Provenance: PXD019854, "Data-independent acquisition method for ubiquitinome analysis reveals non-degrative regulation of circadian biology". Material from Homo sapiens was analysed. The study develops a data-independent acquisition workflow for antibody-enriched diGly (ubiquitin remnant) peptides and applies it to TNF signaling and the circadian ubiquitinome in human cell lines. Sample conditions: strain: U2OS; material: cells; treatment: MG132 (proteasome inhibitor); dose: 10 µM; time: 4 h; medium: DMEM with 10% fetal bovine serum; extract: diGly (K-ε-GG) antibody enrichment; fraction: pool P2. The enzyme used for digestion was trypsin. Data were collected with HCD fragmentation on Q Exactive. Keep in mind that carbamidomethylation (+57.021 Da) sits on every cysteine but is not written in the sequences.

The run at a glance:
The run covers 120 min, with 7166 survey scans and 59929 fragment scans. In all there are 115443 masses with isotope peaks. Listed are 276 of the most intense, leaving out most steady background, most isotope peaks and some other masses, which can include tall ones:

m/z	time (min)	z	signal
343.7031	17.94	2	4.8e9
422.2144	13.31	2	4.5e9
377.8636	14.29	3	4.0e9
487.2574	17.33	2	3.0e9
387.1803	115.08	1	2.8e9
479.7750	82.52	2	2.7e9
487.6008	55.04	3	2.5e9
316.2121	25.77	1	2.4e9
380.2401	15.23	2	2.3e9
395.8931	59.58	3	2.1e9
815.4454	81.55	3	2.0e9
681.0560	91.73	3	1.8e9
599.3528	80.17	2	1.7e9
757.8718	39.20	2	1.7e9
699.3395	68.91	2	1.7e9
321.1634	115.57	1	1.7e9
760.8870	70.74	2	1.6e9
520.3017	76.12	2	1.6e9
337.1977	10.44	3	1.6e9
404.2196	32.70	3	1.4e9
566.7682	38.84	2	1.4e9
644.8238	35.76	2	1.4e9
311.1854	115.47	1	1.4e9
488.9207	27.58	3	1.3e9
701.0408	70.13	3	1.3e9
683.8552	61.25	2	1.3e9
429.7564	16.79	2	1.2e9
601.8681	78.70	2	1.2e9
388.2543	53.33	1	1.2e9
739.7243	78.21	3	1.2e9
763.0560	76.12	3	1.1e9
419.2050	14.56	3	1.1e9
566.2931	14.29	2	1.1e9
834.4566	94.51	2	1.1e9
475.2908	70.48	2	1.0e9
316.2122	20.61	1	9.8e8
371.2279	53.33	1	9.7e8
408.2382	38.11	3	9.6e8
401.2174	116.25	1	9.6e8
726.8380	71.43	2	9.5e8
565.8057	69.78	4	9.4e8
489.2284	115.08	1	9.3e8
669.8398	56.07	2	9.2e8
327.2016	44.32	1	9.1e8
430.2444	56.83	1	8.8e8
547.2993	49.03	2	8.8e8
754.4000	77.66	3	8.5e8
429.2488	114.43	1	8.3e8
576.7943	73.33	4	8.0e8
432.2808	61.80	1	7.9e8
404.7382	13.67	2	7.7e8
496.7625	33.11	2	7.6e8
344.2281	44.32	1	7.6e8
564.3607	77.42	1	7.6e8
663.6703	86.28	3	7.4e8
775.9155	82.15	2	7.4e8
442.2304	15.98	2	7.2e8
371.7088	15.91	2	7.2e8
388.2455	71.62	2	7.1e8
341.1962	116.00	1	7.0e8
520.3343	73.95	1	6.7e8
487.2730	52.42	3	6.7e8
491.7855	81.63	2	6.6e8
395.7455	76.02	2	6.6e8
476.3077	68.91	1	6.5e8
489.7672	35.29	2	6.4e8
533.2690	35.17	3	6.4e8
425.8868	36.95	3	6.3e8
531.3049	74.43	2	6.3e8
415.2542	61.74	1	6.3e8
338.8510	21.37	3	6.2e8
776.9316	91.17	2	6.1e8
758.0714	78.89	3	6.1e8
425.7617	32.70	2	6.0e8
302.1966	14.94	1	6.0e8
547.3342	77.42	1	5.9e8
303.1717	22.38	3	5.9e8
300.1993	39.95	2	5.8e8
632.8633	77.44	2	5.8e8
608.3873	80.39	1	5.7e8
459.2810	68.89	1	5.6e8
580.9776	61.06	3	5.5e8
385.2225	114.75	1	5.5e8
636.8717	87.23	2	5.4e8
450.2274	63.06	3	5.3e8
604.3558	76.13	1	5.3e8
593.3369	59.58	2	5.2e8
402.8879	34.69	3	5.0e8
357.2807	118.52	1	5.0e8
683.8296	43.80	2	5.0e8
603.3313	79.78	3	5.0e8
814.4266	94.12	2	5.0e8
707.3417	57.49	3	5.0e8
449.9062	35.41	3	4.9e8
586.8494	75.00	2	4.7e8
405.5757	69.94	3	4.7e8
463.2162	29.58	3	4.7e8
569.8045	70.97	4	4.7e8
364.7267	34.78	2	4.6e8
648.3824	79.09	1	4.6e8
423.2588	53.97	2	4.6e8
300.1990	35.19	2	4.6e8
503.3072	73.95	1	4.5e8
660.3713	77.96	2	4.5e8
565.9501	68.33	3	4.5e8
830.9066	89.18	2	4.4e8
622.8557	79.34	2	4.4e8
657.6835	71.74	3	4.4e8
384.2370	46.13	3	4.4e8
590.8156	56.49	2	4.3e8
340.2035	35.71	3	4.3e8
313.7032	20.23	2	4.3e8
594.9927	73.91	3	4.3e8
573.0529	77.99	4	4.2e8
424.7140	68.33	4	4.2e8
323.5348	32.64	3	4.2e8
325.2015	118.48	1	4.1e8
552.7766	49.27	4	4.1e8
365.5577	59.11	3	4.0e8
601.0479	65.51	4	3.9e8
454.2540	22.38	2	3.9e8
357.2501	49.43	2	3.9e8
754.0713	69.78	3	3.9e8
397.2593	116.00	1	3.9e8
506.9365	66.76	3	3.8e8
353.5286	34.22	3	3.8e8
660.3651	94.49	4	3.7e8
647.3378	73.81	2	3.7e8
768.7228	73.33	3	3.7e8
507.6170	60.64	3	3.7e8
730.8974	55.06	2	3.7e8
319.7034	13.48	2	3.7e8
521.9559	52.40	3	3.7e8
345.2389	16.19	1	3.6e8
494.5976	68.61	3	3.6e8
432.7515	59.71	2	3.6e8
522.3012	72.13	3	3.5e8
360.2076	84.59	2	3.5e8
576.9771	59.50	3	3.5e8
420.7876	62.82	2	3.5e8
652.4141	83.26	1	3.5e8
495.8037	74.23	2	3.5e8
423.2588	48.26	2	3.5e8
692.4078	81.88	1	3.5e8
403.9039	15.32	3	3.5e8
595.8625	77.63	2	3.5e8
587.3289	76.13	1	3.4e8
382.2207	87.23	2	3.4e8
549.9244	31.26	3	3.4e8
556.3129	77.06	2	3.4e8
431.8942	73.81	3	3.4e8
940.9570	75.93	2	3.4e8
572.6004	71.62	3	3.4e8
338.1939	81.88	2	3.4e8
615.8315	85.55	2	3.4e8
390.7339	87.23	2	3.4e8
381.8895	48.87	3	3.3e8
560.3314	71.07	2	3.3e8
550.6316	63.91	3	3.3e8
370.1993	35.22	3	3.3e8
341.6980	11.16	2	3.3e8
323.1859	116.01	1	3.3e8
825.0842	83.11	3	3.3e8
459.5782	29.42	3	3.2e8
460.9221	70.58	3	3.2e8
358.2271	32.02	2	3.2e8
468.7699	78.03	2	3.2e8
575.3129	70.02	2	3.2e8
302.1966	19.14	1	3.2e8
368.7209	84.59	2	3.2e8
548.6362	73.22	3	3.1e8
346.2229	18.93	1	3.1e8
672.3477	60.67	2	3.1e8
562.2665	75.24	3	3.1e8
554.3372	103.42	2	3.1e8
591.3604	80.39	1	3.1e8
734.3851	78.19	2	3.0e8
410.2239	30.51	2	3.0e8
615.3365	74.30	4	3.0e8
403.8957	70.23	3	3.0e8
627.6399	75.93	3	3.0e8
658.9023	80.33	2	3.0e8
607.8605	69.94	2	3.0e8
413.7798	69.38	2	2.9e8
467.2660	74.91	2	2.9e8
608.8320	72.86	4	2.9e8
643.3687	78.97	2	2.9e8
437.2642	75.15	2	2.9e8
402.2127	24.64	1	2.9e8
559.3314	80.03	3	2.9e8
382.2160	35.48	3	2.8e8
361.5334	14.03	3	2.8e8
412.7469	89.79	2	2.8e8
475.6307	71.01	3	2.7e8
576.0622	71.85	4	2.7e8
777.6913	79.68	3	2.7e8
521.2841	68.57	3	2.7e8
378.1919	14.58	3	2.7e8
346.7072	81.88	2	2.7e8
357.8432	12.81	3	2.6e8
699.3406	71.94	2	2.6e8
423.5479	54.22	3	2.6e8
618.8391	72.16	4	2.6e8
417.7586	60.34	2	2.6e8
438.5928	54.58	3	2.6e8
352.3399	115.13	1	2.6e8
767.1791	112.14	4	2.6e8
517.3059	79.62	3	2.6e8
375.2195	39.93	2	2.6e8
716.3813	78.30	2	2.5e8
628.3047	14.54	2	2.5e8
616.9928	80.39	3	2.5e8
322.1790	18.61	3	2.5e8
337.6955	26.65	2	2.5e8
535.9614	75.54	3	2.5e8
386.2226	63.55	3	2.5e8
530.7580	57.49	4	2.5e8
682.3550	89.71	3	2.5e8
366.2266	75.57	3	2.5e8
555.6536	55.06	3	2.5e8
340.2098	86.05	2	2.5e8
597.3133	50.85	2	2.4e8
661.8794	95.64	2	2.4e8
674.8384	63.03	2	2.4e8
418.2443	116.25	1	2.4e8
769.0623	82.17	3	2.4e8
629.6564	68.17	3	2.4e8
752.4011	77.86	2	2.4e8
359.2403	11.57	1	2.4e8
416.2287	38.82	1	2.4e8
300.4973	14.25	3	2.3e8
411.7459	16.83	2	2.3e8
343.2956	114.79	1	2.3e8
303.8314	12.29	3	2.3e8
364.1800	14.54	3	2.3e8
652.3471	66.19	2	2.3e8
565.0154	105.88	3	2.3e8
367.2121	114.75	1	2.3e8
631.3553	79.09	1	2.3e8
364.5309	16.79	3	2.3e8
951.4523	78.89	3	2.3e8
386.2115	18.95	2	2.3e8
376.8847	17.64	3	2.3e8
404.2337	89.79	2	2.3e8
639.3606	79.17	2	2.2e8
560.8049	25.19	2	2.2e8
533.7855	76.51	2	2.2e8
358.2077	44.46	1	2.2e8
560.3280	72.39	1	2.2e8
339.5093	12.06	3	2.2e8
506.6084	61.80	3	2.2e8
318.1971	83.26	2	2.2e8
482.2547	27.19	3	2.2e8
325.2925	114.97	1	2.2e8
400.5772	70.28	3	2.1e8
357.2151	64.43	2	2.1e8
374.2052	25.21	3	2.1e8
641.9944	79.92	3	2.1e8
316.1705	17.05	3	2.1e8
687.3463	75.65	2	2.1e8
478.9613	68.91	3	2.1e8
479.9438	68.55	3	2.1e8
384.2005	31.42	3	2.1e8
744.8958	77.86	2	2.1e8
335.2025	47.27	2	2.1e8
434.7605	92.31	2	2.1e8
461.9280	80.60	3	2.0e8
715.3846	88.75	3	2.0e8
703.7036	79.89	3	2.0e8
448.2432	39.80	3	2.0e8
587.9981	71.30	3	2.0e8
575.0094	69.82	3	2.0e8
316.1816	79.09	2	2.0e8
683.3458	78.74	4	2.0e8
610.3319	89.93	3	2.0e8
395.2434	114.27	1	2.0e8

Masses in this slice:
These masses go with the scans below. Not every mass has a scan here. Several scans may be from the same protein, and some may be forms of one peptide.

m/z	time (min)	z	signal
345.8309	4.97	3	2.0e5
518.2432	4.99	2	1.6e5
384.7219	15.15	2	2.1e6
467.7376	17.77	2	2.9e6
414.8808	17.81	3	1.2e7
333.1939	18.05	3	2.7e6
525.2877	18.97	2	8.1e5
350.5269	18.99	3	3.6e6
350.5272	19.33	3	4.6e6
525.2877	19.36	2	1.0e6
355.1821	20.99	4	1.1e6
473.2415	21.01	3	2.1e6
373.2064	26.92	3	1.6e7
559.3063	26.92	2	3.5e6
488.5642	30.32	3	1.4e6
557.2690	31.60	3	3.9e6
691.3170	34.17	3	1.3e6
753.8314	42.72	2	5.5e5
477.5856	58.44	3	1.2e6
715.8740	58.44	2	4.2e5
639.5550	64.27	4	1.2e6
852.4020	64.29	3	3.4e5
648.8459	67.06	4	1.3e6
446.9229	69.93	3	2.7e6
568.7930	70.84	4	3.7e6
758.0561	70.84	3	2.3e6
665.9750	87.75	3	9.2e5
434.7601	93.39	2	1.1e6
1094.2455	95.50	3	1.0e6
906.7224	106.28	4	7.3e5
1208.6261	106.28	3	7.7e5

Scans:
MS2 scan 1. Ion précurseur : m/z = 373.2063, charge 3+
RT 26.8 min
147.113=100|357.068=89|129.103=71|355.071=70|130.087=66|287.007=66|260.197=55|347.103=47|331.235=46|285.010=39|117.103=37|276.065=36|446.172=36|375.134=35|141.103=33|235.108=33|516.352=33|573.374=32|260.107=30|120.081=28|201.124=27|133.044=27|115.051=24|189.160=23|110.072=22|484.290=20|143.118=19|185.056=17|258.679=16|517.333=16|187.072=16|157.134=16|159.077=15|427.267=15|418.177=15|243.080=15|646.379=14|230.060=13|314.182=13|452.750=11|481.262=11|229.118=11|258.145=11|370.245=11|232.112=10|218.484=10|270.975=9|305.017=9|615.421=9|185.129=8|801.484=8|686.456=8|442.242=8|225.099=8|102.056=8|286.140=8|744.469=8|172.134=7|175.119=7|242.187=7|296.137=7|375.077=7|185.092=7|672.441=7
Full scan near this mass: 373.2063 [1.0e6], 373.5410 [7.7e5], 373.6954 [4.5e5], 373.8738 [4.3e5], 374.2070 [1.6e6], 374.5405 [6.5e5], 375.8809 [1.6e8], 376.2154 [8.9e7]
Identified fragments: 147.113 [y1 +K]; 260.197 [y2 +L]; 331.235 [y3 +A]; 573.374 [y4 +K[GG]]; 672.441 [y5 +V]; 260.107 [b2 +VC]; 375.134 [b3 +D]; 446.172 [b4 +A]; 129.103 [y1-H2O]; 130.087 [y1-NH3]; 242.187 [y2-H2O]; 232.112 [a2]; 418.177 [a4]; 286.140 [int. DAV]; 347.103 [int. CDA]; 427.267 [int. K[GG]AL]; 484.290 [int. AVK[GG]A]; 133.044 [imm(C(cam))]
Putative peptide: VCDAVK[GG]ALK
Certainty: almost certain, 99%
Source protein: Deoxyribose-phosphate aldolase (DERA, Q9Y315)

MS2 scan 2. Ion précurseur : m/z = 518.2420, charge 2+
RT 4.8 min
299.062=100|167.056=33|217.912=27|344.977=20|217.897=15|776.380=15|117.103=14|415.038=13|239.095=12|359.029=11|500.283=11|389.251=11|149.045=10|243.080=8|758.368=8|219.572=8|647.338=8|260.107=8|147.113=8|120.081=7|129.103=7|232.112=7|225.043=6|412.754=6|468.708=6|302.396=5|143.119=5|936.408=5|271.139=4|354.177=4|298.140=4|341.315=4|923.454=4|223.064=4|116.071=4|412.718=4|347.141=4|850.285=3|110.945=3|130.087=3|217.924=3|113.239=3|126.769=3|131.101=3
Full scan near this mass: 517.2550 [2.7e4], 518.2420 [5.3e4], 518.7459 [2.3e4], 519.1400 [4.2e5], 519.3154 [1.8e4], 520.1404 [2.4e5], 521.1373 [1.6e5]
Identified fragments: 147.113 [y1 +K]; 389.251 [y2 +K[GG]]; 647.338 [y4 +EE]; 776.380 [y5 +E]; 936.408 [y6 +C]; 468.708 [y6^2]; 260.107 [b2 +VC]; 129.103 [y1-H2O]; 130.087 [y1-NH3]; 500.283 [y3-H2O]; 758.368 [y5-H2O]; 232.112 [a2]
Putative peptide: VCEEEK[GG]K
Certainty: highly likely, 95%
Source protein: Insulin-like growth factor 1 receptor (IGF1R, P08069)

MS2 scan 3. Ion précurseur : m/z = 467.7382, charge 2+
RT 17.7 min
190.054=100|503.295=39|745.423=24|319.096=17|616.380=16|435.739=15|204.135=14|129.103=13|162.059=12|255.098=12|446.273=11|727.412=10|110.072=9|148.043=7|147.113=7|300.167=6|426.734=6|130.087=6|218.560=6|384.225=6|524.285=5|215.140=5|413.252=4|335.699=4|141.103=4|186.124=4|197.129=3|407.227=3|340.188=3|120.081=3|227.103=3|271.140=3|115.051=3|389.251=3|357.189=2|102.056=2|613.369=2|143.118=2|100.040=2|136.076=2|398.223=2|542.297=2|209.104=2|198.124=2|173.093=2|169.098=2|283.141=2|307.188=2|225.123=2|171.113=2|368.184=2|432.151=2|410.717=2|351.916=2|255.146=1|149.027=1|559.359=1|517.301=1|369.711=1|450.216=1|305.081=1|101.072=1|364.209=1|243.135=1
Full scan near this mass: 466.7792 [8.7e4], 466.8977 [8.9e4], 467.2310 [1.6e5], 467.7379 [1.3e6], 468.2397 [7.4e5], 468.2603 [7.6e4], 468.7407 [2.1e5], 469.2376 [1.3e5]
Identified fragments: 147.113 [y1 +K]; 204.135 [y2 +G]; 446.273 [y3 +K[GG]]; 503.295 [y4 +G]; 616.380 [y5 +L]; 745.423 [y6 +E]; 190.054 [b1 +[Acetyl]-M[Oxidation]]; 319.096 [b2 +E]; 129.103 [y1-H2O]; 130.087 [y1-NH3]; 186.124 [y2-H2O]; 727.412 [y6-H2O]; 364.209 [y6-H2O^2]; 255.098 [b2-CH4SO]; 368.184 [b3-CH4SO]; 162.059 [a1]; 435.739 [p-CH4SO^2]; 143.118 [int. LG-CO]; 171.113 [int. LG]; 215.140 [int. EL-CO]; 225.123 [int. EL-H2O]; 243.135 [int. EL]; 300.167 [int. GK[GG]]; 357.189 [int. GK[GG]G]; 413.252 [int. LGK[GG]]; 542.297 [int. ELGK[GG]]; 102.056 [imm(E)]
Putative peptide: [Acetyl]-M[Oxidation]ELGK[GG]GK
Certainty: almost certain, 99%
Source protein: WD repeat and coiled-coil-containing protein (WDCP, Q9H6R7)

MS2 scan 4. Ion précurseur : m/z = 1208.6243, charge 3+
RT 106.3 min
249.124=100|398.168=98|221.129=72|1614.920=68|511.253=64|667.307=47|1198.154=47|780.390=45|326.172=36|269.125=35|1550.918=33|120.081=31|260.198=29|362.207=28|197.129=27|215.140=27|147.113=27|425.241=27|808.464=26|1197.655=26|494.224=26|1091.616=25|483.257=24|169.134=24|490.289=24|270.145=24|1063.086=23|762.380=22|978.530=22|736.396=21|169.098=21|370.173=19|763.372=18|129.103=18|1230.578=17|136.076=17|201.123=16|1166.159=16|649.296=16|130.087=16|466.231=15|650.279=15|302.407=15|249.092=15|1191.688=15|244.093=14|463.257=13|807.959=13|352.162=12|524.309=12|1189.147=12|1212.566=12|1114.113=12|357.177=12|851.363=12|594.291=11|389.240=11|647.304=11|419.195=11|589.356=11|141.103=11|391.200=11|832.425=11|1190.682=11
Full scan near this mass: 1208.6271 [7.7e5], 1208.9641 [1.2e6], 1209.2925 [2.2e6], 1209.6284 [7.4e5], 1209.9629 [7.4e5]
Identified fragments: 147.113 [y1 +K]; 260.198 [y2 +I]; 389.240 [y3 +E]; 490.289 [y4 +T]; 589.356 [y5 +V]; 736.396 [y6 +M[Oxidation]]; 978.530 [y7 +K[GG]]; 1091.616 [y8 +L]; 1190.682 [y9 +V]; 1614.920 [y13]; 807.959 [y13^2]; 1063.086 [y18^2]; 1197.655 [y21^2 +PAT]; 249.124 [b2 +TF]; 362.207 [b3 +I]; 463.257 [b4 +T]; 1230.578 [b11]; 129.103 [y1-H2O]; 130.087 [y1-NH3]; 1550.918 [y13-CH4SO]; 1189.147 [y21-NH3^2]; 647.304 [b6-H2O]; 1212.566 [b11-H2O]; 221.129 [a2]; 269.125 [int. PGN]; 270.145 [int. PAT]; 326.172 [int. PVE]; 357.177 [int. NEI]; 370.173 [int. TPGN]; 398.168 [int. PGNE]; 419.195 [int. M[Oxidation]TGI]; 425.241 [int. PVEV]; 511.253 [int. PGNEI]; 524.309 [int. PVEVV]; 120.081 [imm(F)]; 1191.688 [y9 iso1]; 1198.154 [y21^2 iso1]
Putative peptide: TFITSDFM[Oxidation]TGIPATPGNEIPVEVVLK[GG]M[Oxidation]VTEIK
Certainty: highly likely, 90%
Source protein: GMP synthase [glutamine-hydrolyzing] (GMPS, P49915)

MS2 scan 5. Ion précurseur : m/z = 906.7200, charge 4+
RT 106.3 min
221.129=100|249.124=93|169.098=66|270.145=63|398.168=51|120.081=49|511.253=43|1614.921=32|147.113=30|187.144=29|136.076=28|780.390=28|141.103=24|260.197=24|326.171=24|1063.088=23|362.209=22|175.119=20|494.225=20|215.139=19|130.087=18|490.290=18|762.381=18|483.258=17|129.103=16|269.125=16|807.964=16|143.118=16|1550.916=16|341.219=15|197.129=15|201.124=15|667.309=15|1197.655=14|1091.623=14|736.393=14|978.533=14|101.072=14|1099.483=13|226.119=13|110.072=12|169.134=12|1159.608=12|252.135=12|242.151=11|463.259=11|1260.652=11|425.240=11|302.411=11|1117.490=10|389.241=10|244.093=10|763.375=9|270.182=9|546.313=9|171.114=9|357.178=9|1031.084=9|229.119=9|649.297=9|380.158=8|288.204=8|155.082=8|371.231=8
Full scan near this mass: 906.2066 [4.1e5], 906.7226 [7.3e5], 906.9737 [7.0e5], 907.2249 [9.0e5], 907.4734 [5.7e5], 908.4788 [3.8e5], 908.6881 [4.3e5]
Same neutral mass as scan 4, in a different charge state and at about the same time. Shared peaks include scan 4's y4, y6, y7, y8, y13, y13^2, y18^2 and y21^2.
Identified fragments: 147.113 [y1 +K]; 260.197 [y2 +I]; 389.241 [y3 +E]; 490.290 [y4 +T]; 736.393 [y6 +M[Oxidation]V]; 978.533 [y7 +K[GG]]; 1091.623 [y8 +L]; 546.313 [y8^2]; 1614.921 [y13]; 807.964 [y13^2]; 1063.088 [y18^2]; 1197.655 [y21^2 +PAT]; 249.124 [b2 +TF]; 362.209 [b3 +I]; 463.259 [b4 +T]; 1117.490 [b10]; 129.103 [y1-H2O]; 130.087 [y1-NH3]; 371.231 [y3-H2O]; 1550.916 [y13-CH4SO]; 1031.084 [y18-CH4SO^2]; 1099.483 [b10-H2O]; 221.129 [a2]; 141.103 [int. PA-CO]; 143.118 [int. GI-CO]; 155.082 [int. PG]; 169.098 [int. PA]; 169.134 [int. PV-CO]; 171.114 [int. GI]; 187.144 [int. IT-CO]; 197.129 [int. PV]; 201.124 [int. VT]; 215.139 [int. IT]; 229.119 [int. VE]; 244.093 [int. NE]; 252.135 [int. PAT-H2O]; 269.125 [int. PGN]; 270.145 [int. PAT]; 326.171 [int. PVE]; 357.178 [int. NEI]; 398.168 [int. PGNE]; 425.240 [int. PVEV]; 511.253 [int. PGNEI]; 120.081 [imm(F)]
Putative peptide: TFITSDFM[Oxidation]TGIPATPGNEIPVEVVLK[GG]M[Oxidation]VTEIK
Certainty: highly likely, 90%
Source protein: GMP synthase [glutamine-hydrolyzing] (GMPS, P49915)

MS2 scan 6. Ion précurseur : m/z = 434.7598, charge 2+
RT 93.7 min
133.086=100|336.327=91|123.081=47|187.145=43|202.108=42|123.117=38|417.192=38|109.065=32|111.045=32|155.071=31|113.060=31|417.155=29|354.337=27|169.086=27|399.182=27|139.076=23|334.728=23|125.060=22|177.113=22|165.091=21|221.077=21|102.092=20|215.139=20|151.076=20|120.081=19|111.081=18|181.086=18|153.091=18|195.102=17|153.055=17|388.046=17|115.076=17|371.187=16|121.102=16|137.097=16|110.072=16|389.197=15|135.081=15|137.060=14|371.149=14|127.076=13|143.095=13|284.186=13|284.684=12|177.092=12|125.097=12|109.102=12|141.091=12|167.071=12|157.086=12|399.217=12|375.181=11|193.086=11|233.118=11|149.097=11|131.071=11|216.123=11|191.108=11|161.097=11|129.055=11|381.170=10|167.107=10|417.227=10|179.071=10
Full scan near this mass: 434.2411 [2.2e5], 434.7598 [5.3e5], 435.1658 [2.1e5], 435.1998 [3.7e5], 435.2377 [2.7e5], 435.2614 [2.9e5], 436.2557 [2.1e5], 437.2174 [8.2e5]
Identified fragments: none
Putative peptide: no peptide assigned

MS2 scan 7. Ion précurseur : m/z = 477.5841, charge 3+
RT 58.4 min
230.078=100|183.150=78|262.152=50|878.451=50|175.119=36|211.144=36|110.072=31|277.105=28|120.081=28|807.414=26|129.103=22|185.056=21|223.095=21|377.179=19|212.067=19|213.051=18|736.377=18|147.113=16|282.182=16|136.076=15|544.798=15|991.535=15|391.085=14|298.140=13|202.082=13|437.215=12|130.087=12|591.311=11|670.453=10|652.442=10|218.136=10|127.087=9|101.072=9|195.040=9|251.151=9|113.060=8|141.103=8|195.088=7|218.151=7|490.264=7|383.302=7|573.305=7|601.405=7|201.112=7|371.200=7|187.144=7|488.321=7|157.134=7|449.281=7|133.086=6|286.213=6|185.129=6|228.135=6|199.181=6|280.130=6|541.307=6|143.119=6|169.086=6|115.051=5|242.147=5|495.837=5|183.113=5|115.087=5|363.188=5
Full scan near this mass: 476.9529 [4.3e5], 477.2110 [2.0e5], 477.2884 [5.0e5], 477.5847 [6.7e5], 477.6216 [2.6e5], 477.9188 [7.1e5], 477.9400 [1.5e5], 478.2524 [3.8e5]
Identified fragments: 175.119 [y1 +R]; 437.215 [y3 +FD]; 736.377 [y5 +GK[GG]]; 807.414 [y6 +A]; 878.451 [y7 +A]; 991.535 [y8 +L]; 544.798 [y9^2 +P]; 230.078 [b2 +DN]; 212.067 [b2-H2O]; 213.051 [b2-NH3]; 202.082 [a2]; 282.182 [int. PLA]; 120.081 [imm(F)]
Putative peptide: DNIPLAAGK[GG]FDR
Certainty: almost certain, 99%
Source protein: Phosphatidylinositol polyphosphate 5-phosphatase type IV (INPP5E, Q9NRR6)

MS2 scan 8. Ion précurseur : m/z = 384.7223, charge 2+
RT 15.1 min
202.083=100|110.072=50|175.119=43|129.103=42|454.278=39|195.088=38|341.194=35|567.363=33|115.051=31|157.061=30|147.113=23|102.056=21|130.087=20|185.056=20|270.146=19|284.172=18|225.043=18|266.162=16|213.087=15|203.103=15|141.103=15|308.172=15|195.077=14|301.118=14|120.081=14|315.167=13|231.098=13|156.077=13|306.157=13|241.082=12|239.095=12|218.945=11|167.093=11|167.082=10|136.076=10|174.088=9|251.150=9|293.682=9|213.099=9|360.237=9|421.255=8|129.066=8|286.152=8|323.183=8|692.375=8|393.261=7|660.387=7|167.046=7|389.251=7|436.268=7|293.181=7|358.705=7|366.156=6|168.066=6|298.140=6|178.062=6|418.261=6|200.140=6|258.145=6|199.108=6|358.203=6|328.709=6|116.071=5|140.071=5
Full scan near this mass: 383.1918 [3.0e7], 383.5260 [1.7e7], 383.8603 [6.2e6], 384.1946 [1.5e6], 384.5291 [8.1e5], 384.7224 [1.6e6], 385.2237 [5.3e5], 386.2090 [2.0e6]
Identified fragments: 147.113 [y1 +K]; 284.172 [y2 +H]; 341.194 [y3 +G]; 454.278 [y4 +L]; 567.363 [y5 +L]; 202.083 [b2 +SN]; 315.167 [b3 +L]; 129.103 [y1-H2O]; 130.087 [y1-NH3]; 266.162 [y2-H2O]; 323.183 [y3-H2O]; 436.268 [y4-H2O]; 185.056 [b2-NH3]; 298.140 [b3-NH3]; 174.088 [a2]; 308.172 [int. LGH]; 421.255 [int. LLGH]; 110.072 [imm(H)]
Putative peptide: SNLLGHK
Certainty: highly likely, 85%
Source protein: Ubiquitin carboxyl-terminal hydrolase 8 (USP8, P40818)

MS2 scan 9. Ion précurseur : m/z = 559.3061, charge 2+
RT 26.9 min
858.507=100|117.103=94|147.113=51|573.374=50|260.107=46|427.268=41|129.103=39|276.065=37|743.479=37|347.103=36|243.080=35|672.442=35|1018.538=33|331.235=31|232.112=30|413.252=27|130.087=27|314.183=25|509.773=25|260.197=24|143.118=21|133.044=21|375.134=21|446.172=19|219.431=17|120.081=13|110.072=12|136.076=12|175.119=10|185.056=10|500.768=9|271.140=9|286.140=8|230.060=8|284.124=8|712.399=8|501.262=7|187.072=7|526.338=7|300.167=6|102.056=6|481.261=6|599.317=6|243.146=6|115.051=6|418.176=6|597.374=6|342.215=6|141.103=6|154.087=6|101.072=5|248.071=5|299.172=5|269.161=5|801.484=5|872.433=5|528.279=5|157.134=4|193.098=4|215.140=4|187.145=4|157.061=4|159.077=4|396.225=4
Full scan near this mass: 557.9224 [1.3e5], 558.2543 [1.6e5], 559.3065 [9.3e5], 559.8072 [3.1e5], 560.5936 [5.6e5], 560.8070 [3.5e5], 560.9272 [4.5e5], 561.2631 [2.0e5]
The same neutral mass as scan 1, at another charge and at about the same time. The peaks in common include that scan's b2, b3, b4, y1, y2, y3, y4 and y5.
Identified fragments: 147.113 [y1 +K]; 260.197 [y2 +L]; 331.235 [y3 +A]; 573.374 [y4 +K[GG]]; 672.442 [y5 +V]; 743.479 [y6 +A]; 858.507 [y7 +D]; 1018.538 [y8 +C]; 509.773 [y8^2]; 260.107 [b2 +VC]; 375.134 [b3 +D]; 446.172 [b4 +A]; 129.103 [y1-H2O]; 130.087 [y1-NH3]; 500.768 [y8-H2O^2]; 501.262 [y8-NH3^2]; 232.112 [a2]; 418.176 [a4]; 159.077 [int. DA-CO]; 187.072 [int. DA]; 248.071 [int. CD-CO]; 276.065 [int. CD]; 286.140 [int. DAV]; 314.183 [int. K[GG]A]; 342.215 [int. VK[GG]]; 347.103 [int. CDA]; 413.252 [int. AVK[GG]]; 427.268 [int. K[GG]AL]; 526.338 [int. VK[GG]AL]; 528.279 [int. DAVK[GG]]; 133.044 [imm(C(cam))]
Putative peptide: VCDAVK[GG]ALK
Certainty: almost certain, 99%
Source protein: Deoxyribose-phosphate aldolase (DERA, Q9Y315)

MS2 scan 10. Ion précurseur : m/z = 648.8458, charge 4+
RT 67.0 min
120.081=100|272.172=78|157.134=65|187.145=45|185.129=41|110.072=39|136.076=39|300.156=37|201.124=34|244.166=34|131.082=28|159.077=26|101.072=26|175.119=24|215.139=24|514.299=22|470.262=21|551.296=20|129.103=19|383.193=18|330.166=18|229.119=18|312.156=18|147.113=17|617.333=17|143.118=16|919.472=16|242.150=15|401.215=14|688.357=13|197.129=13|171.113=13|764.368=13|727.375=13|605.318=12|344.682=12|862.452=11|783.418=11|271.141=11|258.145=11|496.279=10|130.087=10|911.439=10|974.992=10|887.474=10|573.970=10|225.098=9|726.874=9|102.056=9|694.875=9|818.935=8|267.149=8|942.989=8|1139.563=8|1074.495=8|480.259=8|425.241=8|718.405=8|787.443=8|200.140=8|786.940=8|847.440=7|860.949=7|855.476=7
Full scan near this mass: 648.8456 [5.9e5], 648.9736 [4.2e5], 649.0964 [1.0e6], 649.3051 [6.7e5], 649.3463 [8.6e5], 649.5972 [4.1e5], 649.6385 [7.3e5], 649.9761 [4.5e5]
Identified fragments: 175.119 [y1 +R]; 272.172 [y2 +P]; 401.215 [y3 +E]; 514.299 [y4 +I]; 855.476 [y7 +NNI]; 1139.563 [y9 +HM[Oxidation]]; 726.874 [y11^2 +K[GG]A]; 783.418 [y12^2 +I]; 818.935 [y13^2 +A]; 862.452 [y14^2 +S]; 919.472 [y15^2 +N]; 727.375 [y18^3 +TLQ]; 185.129 [b2 +IA]; 300.156 [b3 +D]; 694.875 [y11-CH4SO^2]; 786.940 [y13-CH4SO^2]; 887.474 [y15-CH4SO^2]; 496.279 [b5-H2O]; 718.405 [b13-H2O^2]; 974.992 [b17-NH3^2]; 157.134 [a2]; 312.156 [int. DLT-H2O]; 330.166 [int. DLT]; 470.262 [int. NIIE]; 101.072 [imm(Q)]; 102.056 [imm(E)]; 110.072 [imm(H)]; 787.443 [y13-CH4SO^2 iso1]
Putative peptide: IADLTLQNSAIK[GG]AHM[Oxidation]NNIIEPR
Certainty: almost certain, 99%
Source protein: Spindle and centriole-associated protein 1 (SPICE1, Q8N0Z3)

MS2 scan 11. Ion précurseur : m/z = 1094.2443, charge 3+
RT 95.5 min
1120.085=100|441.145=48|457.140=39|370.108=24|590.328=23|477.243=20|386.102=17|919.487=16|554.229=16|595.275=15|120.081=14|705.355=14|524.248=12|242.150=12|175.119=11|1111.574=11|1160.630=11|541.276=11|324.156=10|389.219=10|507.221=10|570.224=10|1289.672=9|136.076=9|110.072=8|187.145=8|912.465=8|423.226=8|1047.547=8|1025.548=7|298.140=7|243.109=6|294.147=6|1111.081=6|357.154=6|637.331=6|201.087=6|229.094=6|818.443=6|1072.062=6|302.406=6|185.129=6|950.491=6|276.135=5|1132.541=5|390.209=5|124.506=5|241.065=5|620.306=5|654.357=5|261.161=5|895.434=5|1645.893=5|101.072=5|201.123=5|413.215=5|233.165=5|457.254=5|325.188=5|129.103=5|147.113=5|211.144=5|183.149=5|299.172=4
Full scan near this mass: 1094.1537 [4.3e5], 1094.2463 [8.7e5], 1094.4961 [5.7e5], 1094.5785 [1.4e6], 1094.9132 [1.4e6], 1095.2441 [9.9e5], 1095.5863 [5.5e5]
Identified fragments: 175.119 [y1 +R]; 390.209 [y3 +TN]; 477.243 [y4 +S]; 590.328 [y5 +I]; 705.355 [y6 +D]; 818.443 [y7 +L]; 919.487 [y8 +T]; 1047.547 [y9 +Q]; 1160.630 [y10 +L]; 1289.672 [y11 +E]; 1120.085 [y19^2]; 185.129 [b2 +LA]; 299.172 [b3 +N]; 413.215 [b4 +N]; 541.276 [b5 +Q]; 654.357 [b6 +L]; 1111.081 [y19-H2O^2]; 1111.574 [y19-NH3^2]; 524.248 [b5-NH3]; 637.331 [b6-NH3]; 912.465 [b8-NH3]; 1025.548 [b9-NH3]; 183.149 [int. LP-CO]; 201.123 [int. IS]; 211.144 [int. LP]; 229.094 [int. NN]; 233.165 [int. FL-CO]; 242.150 [int. QL]; 243.109 [int. NQ]; 261.161 [int. FL]; 276.135 [int. QF]; 324.156 [int. PPE]; 357.154 [int. NNQ]; 389.219 [int. LQF]; 423.226 [int. PPEV]; 595.275 [int. PPEVGD]; 101.072 [imm(Q)]; 120.081 [imm(F)]
Putative peptide: LANNQLQFLPPEVGDLK[GG]ELQTLDISTNR
Certainty: almost certain, 99%
Source protein: Leucine-rich repeat-containing protein 28 (LRRC28, Q86X40)

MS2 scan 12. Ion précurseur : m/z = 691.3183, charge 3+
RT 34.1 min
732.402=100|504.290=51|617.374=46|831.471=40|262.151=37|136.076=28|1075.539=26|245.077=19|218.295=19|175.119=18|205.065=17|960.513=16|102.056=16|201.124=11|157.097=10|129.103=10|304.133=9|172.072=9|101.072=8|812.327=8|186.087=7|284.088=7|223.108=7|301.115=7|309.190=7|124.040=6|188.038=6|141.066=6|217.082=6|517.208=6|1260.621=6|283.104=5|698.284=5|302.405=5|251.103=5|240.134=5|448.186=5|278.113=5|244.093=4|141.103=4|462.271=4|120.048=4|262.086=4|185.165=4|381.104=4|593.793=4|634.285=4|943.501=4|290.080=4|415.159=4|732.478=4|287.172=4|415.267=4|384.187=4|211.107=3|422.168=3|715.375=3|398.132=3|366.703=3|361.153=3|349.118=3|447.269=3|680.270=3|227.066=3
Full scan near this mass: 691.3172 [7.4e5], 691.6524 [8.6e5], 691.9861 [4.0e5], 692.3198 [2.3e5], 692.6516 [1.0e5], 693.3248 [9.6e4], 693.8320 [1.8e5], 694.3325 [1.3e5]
Identified fragments: 175.119 [y1 +R]; 262.151 [y2 +S]; 504.290 [y3 +K[GG]]; 617.374 [y4 +I]; 309.190 [y4^2]; 732.402 [y5 +D]; 366.703 [y5^2]; 831.471 [y6 +V]; 960.513 [y7 +E]; 1075.539 [y8 +D]; 1260.621 [y10 +GQ]; 157.097 [b2 +VG]; 304.133 [b3 +M[Oxidation]]; 361.153 [b4 +G]; 448.186 [b5 +S]; 698.284 [b7 +SY]; 812.327 [b8 +N]; 715.375 [y5-NH3]; 593.793 [y9-NH3^2]; 240.134 [b3-CH4SO]; 384.187 [b5-CH4SO]; 517.208 [b6-H2O]; 634.285 [b7-CH4SO]; 680.270 [b7-H2O]; 129.103 [a2]; 172.072 [int. NG]; 186.087 [int. GQ]; 205.065 [int. GM[Oxidation]]; 217.082 [int. DE-CO]; 223.108 [int. SY-CO]; 227.066 [int. DE-H2O]; 244.093 [int. QD]; 245.077 [int. DE]; 251.103 [int. SY]; 262.086 [int. GM[Oxidation]G]; 278.113 [int. YN]; 301.115 [int. GQD]; 349.118 [int. GM[Oxidation]GS]; 415.159 [int. NGQD]; 422.168 [int. SYNG]; 101.072 [imm(Q)]; 102.056 [imm(E)]; 136.076 [imm(Y)]
Putative peptide: VGM[Oxidation]GSSYNGQDEVDIK[GG]SR
Certainty: almost certain, 99%
Source protein: Alpha-ketoglutarate-dependent dioxygenase FTO (FTO, Q9C0B1)

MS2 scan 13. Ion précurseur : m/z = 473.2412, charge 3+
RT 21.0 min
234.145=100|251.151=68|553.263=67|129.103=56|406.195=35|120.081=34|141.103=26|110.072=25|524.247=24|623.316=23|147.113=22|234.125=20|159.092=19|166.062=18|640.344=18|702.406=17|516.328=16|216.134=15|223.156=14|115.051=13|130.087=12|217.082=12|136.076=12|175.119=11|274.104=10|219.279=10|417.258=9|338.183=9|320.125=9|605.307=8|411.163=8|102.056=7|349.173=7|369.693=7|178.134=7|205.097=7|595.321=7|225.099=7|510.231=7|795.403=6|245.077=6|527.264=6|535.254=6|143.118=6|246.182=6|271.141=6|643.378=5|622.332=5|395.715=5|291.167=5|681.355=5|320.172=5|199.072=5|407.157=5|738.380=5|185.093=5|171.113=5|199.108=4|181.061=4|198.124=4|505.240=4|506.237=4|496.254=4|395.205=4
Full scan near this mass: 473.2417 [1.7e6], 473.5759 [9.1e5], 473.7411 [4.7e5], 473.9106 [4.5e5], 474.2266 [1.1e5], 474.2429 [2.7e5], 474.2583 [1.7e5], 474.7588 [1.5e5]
Identified fragments: 147.113 [y1 +K]; 234.145 [y2 +S]; 349.173 [y3 +D]; 406.195 [y4 +G]; 553.263 [y5 +F]; 795.403 [y6 +K[GG]]; 251.151 [b2 +LH]; 338.183 [b3 +S]; 395.205 [b4 +G]; 524.247 [b5 +E]; 623.316 [b6 +V]; 129.103 [y1-H2O]; 130.087 [y1-NH3]; 216.134 [y2-H2O]; 535.254 [y5-H2O]; 320.172 [b3-H2O]; 506.237 [b5-H2O]; 605.307 [b6-H2O]; 223.156 [a2]; 496.254 [a5]; 595.321 [a6]; 205.097 [int. FG]; 225.099 [int. HS]; 274.104 [int. SGE]; 320.125 [int. FGD]; 407.157 [int. FGDS]; 411.163 [int. HSGE]; 102.056 [imm(E)]; 110.072 [imm(H)]; 120.081 [imm(F)]
Putative peptide: LHSGEVK[GG]FGDSK
Certainty: almost certain, 99%
Source protein: WD repeat and coiled-coil-containing protein (WDCP, Q9H6R7)

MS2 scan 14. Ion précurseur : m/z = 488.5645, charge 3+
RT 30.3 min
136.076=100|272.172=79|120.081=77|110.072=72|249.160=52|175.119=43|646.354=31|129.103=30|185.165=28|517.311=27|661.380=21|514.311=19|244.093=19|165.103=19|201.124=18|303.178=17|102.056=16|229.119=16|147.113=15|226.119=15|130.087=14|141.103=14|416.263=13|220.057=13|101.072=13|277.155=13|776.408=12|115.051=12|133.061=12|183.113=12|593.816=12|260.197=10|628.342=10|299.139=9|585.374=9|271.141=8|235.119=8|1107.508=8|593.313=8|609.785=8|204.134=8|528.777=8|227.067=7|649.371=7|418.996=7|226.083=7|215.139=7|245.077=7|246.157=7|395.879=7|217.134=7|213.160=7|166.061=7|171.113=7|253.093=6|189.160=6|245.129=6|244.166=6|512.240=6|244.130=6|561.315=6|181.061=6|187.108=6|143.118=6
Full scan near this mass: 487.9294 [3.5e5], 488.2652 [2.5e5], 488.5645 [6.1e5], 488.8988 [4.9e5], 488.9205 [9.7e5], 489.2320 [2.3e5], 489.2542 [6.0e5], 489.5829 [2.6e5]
Identified fragments: 175.119 [y1 +R]; 272.172 [y2 +P]; 514.311 [y3 +K[GG]]; 661.380 [y4 +F]; 776.408 [y5 +D]; 1107.508 [y8 +SDE]; 229.119 [b2 +LD]; 201.124 [a2]; 101.072 [imm(Q)]; 102.056 [imm(E)]; 120.081 [imm(F)]
Putative peptide: LDQSDEDFK[GG]PR
Certainty: almost certain, 99%
Source protein: Chondroitin sulfate glucuronyltransferase (CHPF2, Q9P2E5)

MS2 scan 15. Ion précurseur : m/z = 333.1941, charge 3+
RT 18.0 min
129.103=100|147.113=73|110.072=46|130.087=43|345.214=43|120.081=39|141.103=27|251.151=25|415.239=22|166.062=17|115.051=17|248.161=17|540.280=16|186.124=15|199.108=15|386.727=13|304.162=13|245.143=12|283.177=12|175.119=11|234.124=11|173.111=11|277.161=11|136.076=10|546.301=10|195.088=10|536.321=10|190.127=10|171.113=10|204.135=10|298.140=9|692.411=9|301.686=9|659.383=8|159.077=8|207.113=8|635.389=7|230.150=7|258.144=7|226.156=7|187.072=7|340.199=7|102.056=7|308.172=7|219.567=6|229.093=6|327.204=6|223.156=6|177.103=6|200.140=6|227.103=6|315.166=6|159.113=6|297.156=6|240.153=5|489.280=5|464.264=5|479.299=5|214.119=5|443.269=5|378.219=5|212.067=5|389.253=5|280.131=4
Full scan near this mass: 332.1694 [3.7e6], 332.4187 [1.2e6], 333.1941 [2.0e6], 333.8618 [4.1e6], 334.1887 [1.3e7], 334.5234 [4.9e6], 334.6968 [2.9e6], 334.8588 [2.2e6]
Identified fragments: 147.113 [y1 +K]; 248.161 [y2 +T]; 345.214 [y3 +P]; 173.111 [y3^2]; 378.219 [y7^2]; 340.199 [b2 +K[GG]P]; 540.280 [b4 +EA]; 129.103 [y1-H2O]; 130.087 [y1-NH3]; 230.150 [y2-H2O]; 327.204 [y3-H2O]; 280.131 [int. PEA-H2O]; 298.140 [int. PEA]; 102.056 [imm(E)]
Putative peptide: K[GG]PEALPTK
Certainty: almost certain, 99%
Source protein: Tripartite motif-containing protein 6 (TRIM6, Q9C030)

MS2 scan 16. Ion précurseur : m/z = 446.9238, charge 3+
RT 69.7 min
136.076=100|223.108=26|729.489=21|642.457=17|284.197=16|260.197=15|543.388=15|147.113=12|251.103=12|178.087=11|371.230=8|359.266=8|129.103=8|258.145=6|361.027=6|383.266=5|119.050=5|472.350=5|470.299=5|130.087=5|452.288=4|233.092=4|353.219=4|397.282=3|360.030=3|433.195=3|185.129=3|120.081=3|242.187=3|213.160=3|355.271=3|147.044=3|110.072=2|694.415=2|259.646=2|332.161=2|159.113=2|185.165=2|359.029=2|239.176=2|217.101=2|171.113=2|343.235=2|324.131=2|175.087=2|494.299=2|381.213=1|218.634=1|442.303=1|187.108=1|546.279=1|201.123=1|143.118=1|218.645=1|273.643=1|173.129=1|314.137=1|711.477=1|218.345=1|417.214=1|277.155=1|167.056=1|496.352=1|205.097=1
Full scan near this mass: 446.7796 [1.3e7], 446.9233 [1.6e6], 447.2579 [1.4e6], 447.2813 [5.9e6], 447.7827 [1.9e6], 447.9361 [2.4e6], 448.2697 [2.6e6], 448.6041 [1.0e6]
Identified fragments: 147.113 [y1 +K]; 260.197 [y2 +L]; 494.299 [y4 +SF]; 694.415 [y6 +SL]; 433.195 [b4]; 217.101 [b4^2]; 546.279 [b5 +L]; 273.643 [b5^2]; 129.103 [y1-H2O]; 130.087 [y1-NH3]; 242.187 [y2-H2O]; 110.072 [imm(H)]; 120.081 [imm(F)]
Putative peptide: HSHALVSLSFLK
Certainty: highly likely, 90%
Source protein: Insulin-like growth factor 1 receptor (IGF1R, P08069)

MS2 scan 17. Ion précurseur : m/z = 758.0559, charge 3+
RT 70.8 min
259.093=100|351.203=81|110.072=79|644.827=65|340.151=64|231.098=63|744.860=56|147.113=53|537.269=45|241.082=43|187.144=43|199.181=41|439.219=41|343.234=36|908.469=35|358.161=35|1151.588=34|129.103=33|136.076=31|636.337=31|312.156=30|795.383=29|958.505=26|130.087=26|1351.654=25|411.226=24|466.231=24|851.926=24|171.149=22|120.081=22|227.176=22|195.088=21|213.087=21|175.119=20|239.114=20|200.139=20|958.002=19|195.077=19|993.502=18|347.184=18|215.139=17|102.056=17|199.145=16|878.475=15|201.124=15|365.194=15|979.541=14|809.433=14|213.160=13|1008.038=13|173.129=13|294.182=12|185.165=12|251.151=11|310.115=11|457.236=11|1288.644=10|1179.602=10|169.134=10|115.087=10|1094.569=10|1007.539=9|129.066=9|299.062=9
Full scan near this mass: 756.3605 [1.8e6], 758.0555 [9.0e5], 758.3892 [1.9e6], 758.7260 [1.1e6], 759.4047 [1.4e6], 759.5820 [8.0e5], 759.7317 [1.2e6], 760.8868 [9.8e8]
Identified fragments: 147.113 [y1 +K]; 294.182 [y2 +F]; 351.203 [y3 +G]; 466.231 [y4 +D]; 537.269 [y5 +A]; 636.337 [y6 +V]; 878.475 [y7 +K[GG]]; 993.502 [y8 +D]; 1179.602 [y10 +SV]; 1351.654 [y12 +GD]; 744.860 [y13^2 +H]; 795.383 [y14^2 +T]; 851.926 [y15^2 +L]; 908.469 [y16^2 +L]; 958.002 [y17^2 +V]; 1007.539 [y18^2 +V]; 259.093 [b2 +EE]; 358.161 [b3 +V]; 129.103 [y1-H2O]; 130.087 [y1-NH3]; 241.082 [b2-H2O]; 340.151 [b3-H2O]; 439.219 [b4-H2O]; 102.056 [a1]; 231.098 [a2]; 171.149 [int. VV-CO]; 185.165 [int. VL-CO]; 187.144 [int. LT-CO]; 195.088 [int. HG]; 199.145 [int. VV]; 199.181 [int. LL-CO]; 213.160 [int. VL]; 215.139 [int. LT]; 227.176 [int. LL]; 239.114 [int. TH]; 310.115 [int. HGD]; 110.072 [imm(H)]; 120.081 [imm(F)]; 958.505 [y17^2 iso1]; 1008.038 [y18^2 iso1]
Putative peptide: EEVVLLTHGDSVDK[GG]VADGFK
Certainty: almost certain, 99%
Source protein: GMP synthase [glutamine-hydrolyzing] (GMPS, P49915)
Likely also present: NLHGDGIALWYTR [z=2] - 175.119 [y1]; 365.194 [b3]; 809.433 [y6]; 979.541 [y8]; 1094.569 [y9]; 1151.588 [y10]; 1288.644 [y11]

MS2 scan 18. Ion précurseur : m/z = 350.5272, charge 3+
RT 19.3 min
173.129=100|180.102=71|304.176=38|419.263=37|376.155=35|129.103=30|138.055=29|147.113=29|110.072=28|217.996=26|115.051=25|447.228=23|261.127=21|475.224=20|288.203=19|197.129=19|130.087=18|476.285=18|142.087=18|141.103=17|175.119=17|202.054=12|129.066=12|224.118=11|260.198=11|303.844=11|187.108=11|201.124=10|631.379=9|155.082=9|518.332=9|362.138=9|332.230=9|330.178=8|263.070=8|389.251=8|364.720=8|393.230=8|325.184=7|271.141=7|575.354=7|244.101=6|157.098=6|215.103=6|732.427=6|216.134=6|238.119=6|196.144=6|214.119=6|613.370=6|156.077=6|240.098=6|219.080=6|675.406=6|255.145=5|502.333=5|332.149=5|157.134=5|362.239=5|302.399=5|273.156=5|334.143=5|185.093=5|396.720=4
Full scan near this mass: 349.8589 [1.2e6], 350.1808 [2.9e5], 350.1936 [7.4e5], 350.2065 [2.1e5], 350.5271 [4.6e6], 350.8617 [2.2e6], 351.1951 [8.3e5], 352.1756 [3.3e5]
Identified fragments: 147.113 [y1 +K]; 389.251 [y2 +K[GG]]; 476.285 [y3 +S]; 575.354 [y4 +V]; 261.127 [b2 +LM[Oxidation]]; 376.155 [b3 +D]; 475.224 [b4 +V]; 129.103 [y1-H2O]; 130.087 [y1-NH3]; 197.129 [b2-CH4SO]; 447.228 [a4]
Putative peptide: LM[Oxidation]DVVSK[GG]K
Certainty: almost certain, 99%
Source protein: Chondroitin sulfate glucuronyltransferase (CHPF2, Q9P2E5)

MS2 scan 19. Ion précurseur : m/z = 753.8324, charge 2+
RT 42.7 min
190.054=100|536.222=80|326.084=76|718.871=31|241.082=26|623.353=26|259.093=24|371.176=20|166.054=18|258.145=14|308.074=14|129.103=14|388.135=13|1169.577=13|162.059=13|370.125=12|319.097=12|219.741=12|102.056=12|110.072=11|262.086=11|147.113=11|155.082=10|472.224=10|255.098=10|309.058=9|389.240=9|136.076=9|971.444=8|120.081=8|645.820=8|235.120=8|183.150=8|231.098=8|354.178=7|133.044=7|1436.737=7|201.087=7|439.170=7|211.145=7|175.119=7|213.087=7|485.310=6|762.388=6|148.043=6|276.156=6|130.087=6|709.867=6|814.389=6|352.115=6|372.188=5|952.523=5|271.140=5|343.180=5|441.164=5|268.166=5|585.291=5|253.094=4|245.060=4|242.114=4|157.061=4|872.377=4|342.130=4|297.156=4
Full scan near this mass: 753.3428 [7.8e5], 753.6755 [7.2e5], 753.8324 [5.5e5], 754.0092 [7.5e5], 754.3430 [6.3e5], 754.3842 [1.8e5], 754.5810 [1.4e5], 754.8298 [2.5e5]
Identified fragments: 166.054 [y1 +M[Oxidation]]; 326.084 [y2 +C]; 439.170 [y3 +L]; 536.222 [y4 +P]; 372.188 [b2 +EK[GG]]; 872.377 [b7]; 971.444 [b8 +V]; 148.043 [y1-H2O]; 262.086 [y2-CH4SO]; 308.074 [y2-H2O]; 472.224 [y4-CH4SO]; 354.178 [b2-H2O]; 102.056 [a1]; 268.166 [int. AVP]; 371.176 [int. PLC]; 133.044 [imm(C(cam))]
Putative peptide: EK[GG]ANEDAVPLCM[Oxidation]
Certainty: almost certain, 99%
Source protein: Alpha-ketoglutarate-dependent dioxygenase FTO (FTO, Q9C0B1)

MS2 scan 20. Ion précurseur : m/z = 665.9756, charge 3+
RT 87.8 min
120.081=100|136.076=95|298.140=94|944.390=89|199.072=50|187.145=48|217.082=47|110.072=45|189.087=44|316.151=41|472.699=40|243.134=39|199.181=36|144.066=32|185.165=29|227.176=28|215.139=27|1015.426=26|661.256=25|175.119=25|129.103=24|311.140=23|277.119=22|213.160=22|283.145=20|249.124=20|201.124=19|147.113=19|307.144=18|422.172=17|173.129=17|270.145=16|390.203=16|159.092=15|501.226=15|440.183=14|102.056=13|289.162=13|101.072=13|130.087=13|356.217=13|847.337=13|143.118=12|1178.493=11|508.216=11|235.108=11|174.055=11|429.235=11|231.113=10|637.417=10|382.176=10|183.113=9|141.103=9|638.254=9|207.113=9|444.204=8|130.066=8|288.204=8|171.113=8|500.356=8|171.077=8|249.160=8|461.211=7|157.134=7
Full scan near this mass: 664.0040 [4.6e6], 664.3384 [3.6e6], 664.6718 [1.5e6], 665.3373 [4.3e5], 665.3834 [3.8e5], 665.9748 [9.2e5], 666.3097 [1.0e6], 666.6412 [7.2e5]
Identified fragments: 147.113 [y1 +K]; 307.144 [y2 +C]; 444.204 [y3 +H]; 501.226 [y4 +G]; 661.256 [y5 +C]; 847.337 [y6 +W]; 944.390 [y7 +P]; 472.699 [y7^2]; 1015.426 [y8 +A]; 508.216 [y8^2]; 1178.493 [y9 +Y]; 217.082 [b2 +DT]; 316.151 [b3 +V]; 429.235 [b4 +L]; 129.103 [y1-H2O]; 130.087 [y1-NH3]; 199.072 [b2-H2O]; 298.140 [b3-H2O]; 189.087 [a2]; 173.129 [int. TV-CO]; 183.113 [int. TV-H2O]; 185.165 [int. VL-CO]; 199.181 [int. LL-CO]; 201.124 [int. TV]; 207.113 [int. YA-CO]; 213.160 [int. VL]; 215.139 [int. LE-CO]; 227.176 [int. LL]; 235.108 [int. YA]; 243.134 [int. LE]; 249.124 [int. EF-CO]; 277.119 [int. EF]; 283.145 [int. FY-CO]; 311.140 [int. FY]; 356.217 [int. LLE]; 382.176 [int. FYA]; 390.203 [int. LEF]; 422.172 [int. EFY-H2O]; 440.183 [int. EFY]; 638.254 [int. PWCGH]; 102.056 [imm(E)]; 110.072 [imm(H)]; 120.081 [imm(F)]; 136.076 [imm(Y)]; 159.092 [imm(W)]
Putative peptide: DTVLLEFYAPWCGHCK
Certainty: almost certain, 99%
Source protein: Protein disulfide-isomerase A4 (PDIA4, P13667)

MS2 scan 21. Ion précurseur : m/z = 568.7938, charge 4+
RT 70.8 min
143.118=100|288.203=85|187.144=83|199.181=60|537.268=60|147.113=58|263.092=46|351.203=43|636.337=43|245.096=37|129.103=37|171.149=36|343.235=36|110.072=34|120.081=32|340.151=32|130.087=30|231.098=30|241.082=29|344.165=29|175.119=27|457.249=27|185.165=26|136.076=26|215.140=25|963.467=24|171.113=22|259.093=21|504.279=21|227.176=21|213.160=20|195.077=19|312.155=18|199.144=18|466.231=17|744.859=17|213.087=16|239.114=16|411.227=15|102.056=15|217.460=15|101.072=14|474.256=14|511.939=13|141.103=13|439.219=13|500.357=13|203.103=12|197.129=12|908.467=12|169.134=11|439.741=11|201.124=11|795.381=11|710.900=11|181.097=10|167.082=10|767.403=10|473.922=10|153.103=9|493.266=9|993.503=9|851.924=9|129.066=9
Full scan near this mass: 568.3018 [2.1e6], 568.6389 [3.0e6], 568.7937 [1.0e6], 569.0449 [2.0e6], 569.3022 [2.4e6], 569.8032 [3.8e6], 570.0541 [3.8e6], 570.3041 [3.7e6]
The same neutral mass as scan 17, in a different charge state and at about the same time. Shared peaks include that scan's y4, y5, y6, y8, y13^2, y14^2, y15^2 and y16^2.
Identified fragments: 147.113 [y1 +K]; 351.203 [y3 +GF]; 466.231 [y4 +D]; 537.268 [y5 +A]; 636.337 [y6 +V]; 439.741 [y7^2 +K[GG]]; 993.503 [y8 +D]; 744.859 [y13^2]; 795.381 [y14^2 +T]; 851.924 [y15^2 +L]; 908.467 [y16^2 +L]; 259.093 [b2 +EE]; 129.103 [y1-H2O]; 130.087 [y1-NH3]; 241.082 [b2-H2O]; 340.151 [b3-H2O]; 439.219 [b4-H2O]; 102.056 [a1]; 231.098 [a2]; 110.072 [imm(H)]; 120.081 [imm(F)]
Putative peptide: EEVVLLTHGDSVDK[GG]VADGFK
Certainty: almost certain, 99%
Source protein: GMP synthase [glutamine-hydrolyzing] (GMPS, P49915)

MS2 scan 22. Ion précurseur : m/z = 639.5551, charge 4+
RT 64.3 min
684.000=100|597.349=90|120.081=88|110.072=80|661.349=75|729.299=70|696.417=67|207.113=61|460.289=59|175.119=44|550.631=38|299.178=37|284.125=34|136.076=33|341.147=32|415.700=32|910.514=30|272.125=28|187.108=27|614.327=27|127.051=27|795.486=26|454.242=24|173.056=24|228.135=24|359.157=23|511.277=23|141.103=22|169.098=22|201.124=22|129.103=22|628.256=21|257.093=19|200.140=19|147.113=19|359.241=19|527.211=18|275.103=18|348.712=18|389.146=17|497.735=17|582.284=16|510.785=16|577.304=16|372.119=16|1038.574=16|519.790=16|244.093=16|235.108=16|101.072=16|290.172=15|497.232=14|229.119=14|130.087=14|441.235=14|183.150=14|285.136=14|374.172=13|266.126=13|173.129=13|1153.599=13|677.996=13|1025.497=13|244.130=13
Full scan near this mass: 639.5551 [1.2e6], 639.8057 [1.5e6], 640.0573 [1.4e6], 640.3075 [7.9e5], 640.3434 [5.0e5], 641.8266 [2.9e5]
Identified fragments: 175.119 [y1 +R]; 359.241 [y3 +AL]; 460.289 [y4 +T]; 597.349 [y5 +H]; 299.178 [y5^2]; 696.417 [y6 +V]; 348.712 [y6^2]; 795.486 [y7 +V]; 910.514 [y8 +D]; 1038.574 [y9 +Q]; 519.790 [y9^2]; 1153.599 [y10 +D]; 577.304 [y10^2]; 661.349 [y12^2 +PA]; 441.235 [y12^3]; 1025.497 [y18^2]; 684.000 [y18^3]; 173.056 [b2 +GD]; 272.125 [b3 +V]; 359.157 [b4 +S]; 290.172 [y5-H2O^2]; 510.785 [y9-H2O^2]; 511.277 [y9-NH3^2]; 341.147 [b4-H2O]; 244.130 [a3]; 141.103 [int. PA-CO]; 169.098 [int. PA]; 187.108 [int. VS]; 207.113 [int. SF-CO]; 235.108 [int. SF]; 244.093 [int. DQ]; 284.125 [int. DPA]; 454.242 [int. PGGK[GG]]; 527.211 [int. PADQD]; 729.299 [int. PGGK[GG]CD]; 101.072 [imm(Q)]; 110.072 [imm(H)]; 120.081 [imm(F)]
Putative peptide: GDVSFPGGK[GG]CDPADQDVVHTALR
Certainty: almost certain, 99%
Source protein: Mitochondrial coenzyme A diphosphatase NUDT8 (NUDT8, Q8WV74)

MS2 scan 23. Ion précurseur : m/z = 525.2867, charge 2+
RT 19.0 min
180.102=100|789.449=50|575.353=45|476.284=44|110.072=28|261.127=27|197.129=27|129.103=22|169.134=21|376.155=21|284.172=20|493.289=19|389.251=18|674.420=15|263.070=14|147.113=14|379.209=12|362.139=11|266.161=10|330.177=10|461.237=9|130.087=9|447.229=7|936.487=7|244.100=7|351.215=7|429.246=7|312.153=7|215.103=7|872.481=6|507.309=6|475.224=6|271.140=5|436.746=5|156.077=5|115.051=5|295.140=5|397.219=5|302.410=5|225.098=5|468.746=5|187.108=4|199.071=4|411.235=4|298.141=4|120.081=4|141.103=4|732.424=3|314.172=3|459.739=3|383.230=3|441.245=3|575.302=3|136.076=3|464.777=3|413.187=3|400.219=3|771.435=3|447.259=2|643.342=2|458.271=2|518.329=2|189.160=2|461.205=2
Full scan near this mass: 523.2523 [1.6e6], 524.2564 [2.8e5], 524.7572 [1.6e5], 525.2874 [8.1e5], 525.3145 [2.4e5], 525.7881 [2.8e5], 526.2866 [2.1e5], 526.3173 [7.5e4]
The same neutral mass as scan 18, at another charge and at about the same time. Recurring here: that scan's b2, b3, b4, y1, y2, y3 and y4.
Identified fragments: 147.113 [y1 +K]; 389.251 [y2 +K[GG]]; 476.284 [y3 +S]; 575.353 [y4 +V]; 674.420 [y5 +V]; 789.449 [y6 +D]; 936.487 [y7 +M[Oxidation]]; 468.746 [y7^2]; 261.127 [b2 +LM[Oxidation]]; 376.155 [b3 +D]; 475.224 [b4 +V]; 129.103 [y1-H2O]; 130.087 [y1-NH3]; 458.271 [y3-H2O]; 771.435 [y6-H2O]; 872.481 [y7-CH4SO]; 436.746 [y7-CH4SO^2]; 459.739 [y7-H2O^2]; 197.129 [b2-CH4SO]; 447.229 [a4]; 493.289 [p-CH4SO^2]; 314.172 [int. DVV]; 362.139 [int. M[Oxidation]DV]; 411.235 [int. VSK[GG]-H2O]; 429.246 [int. VSK[GG]]; 461.205 [int. M[Oxidation]DVV]
Putative peptide: LM[Oxidation]DVVSK[GG]K
Certainty: almost certain, 99%
Source protein: Chondroitin sulfate glucuronyltransferase (CHPF2, Q9P2E5)

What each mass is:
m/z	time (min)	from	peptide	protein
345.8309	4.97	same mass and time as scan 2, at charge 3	VCEEEK[GG]K	IGF1R
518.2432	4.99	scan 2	VCEEEK[GG]K	IGF1R
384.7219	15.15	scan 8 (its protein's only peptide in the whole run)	SNLLGHK	USP8 (rests on one peptide)
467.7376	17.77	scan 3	[Acetyl]-M[Oxidation]ELGK[GG]GK	WDCP
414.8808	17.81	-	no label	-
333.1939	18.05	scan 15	K[GG]PEALPTK	TRIM6
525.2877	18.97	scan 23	LM[Oxidation]DVVSK[GG]K	CHPF2
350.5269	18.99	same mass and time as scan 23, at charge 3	LM[Oxidation]DVVSK[GG]K	CHPF2
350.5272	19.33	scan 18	LM[Oxidation]DVVSK[GG]K	CHPF2
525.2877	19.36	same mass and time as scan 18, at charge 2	LM[Oxidation]DVVSK[GG]K	CHPF2
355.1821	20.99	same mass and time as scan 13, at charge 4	LHSGEVK[GG]FGDSK	WDCP
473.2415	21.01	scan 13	LHSGEVK[GG]FGDSK	WDCP
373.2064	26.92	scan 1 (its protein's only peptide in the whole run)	VCDAVK[GG]ALK	DERA (rests on one peptide)
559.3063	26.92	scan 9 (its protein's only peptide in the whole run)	VCDAVK[GG]ALK	DERA (rests on one peptide)
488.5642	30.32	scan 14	LDQSDEDFK[GG]PR	CHPF2
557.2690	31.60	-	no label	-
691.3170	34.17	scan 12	VGM[Oxidation]GSSYNGQDEVDIK[GG]SR	FTO
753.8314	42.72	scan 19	EK[GG]ANEDAVPLCM[Oxidation]	FTO
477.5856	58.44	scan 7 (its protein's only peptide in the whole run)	DNIPLAAGK[GG]FDR	INPP5E (rests on one peptide)
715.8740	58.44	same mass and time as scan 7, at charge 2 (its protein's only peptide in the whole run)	DNIPLAAGK[GG]FDR	INPP5E (rests on one peptide)
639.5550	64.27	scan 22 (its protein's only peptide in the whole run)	GDVSFPGGK[GG]CDPADQDVVHTALR	NUDT8 (rests on one peptide)
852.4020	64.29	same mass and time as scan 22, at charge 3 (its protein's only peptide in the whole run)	GDVSFPGGK[GG]CDPADQDVVHTALR	NUDT8 (rests on one peptide)
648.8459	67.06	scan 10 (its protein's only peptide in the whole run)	IADLTLQNSAIK[GG]AHM[Oxidation]NNIIEPR	SPICE1 (rests on one peptide)
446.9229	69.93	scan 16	HSHALVSLSFLK	IGF1R
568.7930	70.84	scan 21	EEVVLLTHGDSVDK[GG]VADGFK	GMPS
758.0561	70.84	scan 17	EEVVLLTHGDSVDK[GG]VADGFK	GMPS
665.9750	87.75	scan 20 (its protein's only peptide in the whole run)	DTVLLEFYAPWCGHCK	PDIA4 (rests on one peptide)
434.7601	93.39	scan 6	no label	-
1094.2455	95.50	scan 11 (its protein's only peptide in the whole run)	LANNQLQFLPPEVGDLK[GG]ELQTLDISTNR	LRRC28 (rests on one peptide)
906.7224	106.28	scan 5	TFITSDFM[Oxidation]TGIPATPGNEIPVEVVLK[GG]M[Oxidation]VTEIK	GMPS
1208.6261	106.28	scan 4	TFITSDFM[Oxidation]TGIPATPGNEIPVEVVLK[GG]M[Oxidation]VTEIK	GMPS

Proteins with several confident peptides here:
- Scans 2 and 16: 2 peptides of Insulin-like growth factor 1 receptor (IGF1R, P08069). These scans cover residues 331-337 and 392-403 of its 1367 residues.
- Scans 3 and 13: 2 peptides of WD repeat and coiled-coil-containing protein (WDCP, Q9H6R7). These scans cover residues 1-7 and 41-52 of its 721 residues.
- Scans 4, 5, 17 and 21: 2 peptides of GMP synthase [glutamine-hydrolyzing] (GMPS, P49915). These scans cover residues 146-165 and 639-670 of its 693 residues.
- Scans 12 and 19: 2 peptides of Alpha-ketoglutarate-dependent dioxygenase FTO (FTO, Q9C0B1). These scans cover residues 161-172 and 179-196 of its 505 residues.
- Scans 14, 18 and 23: 2 peptides of Chondroitin sulfate glucuronyltransferase (CHPF2, Q9P2E5). These scans cover residues 61-71 and 576-583 of its 772 residues.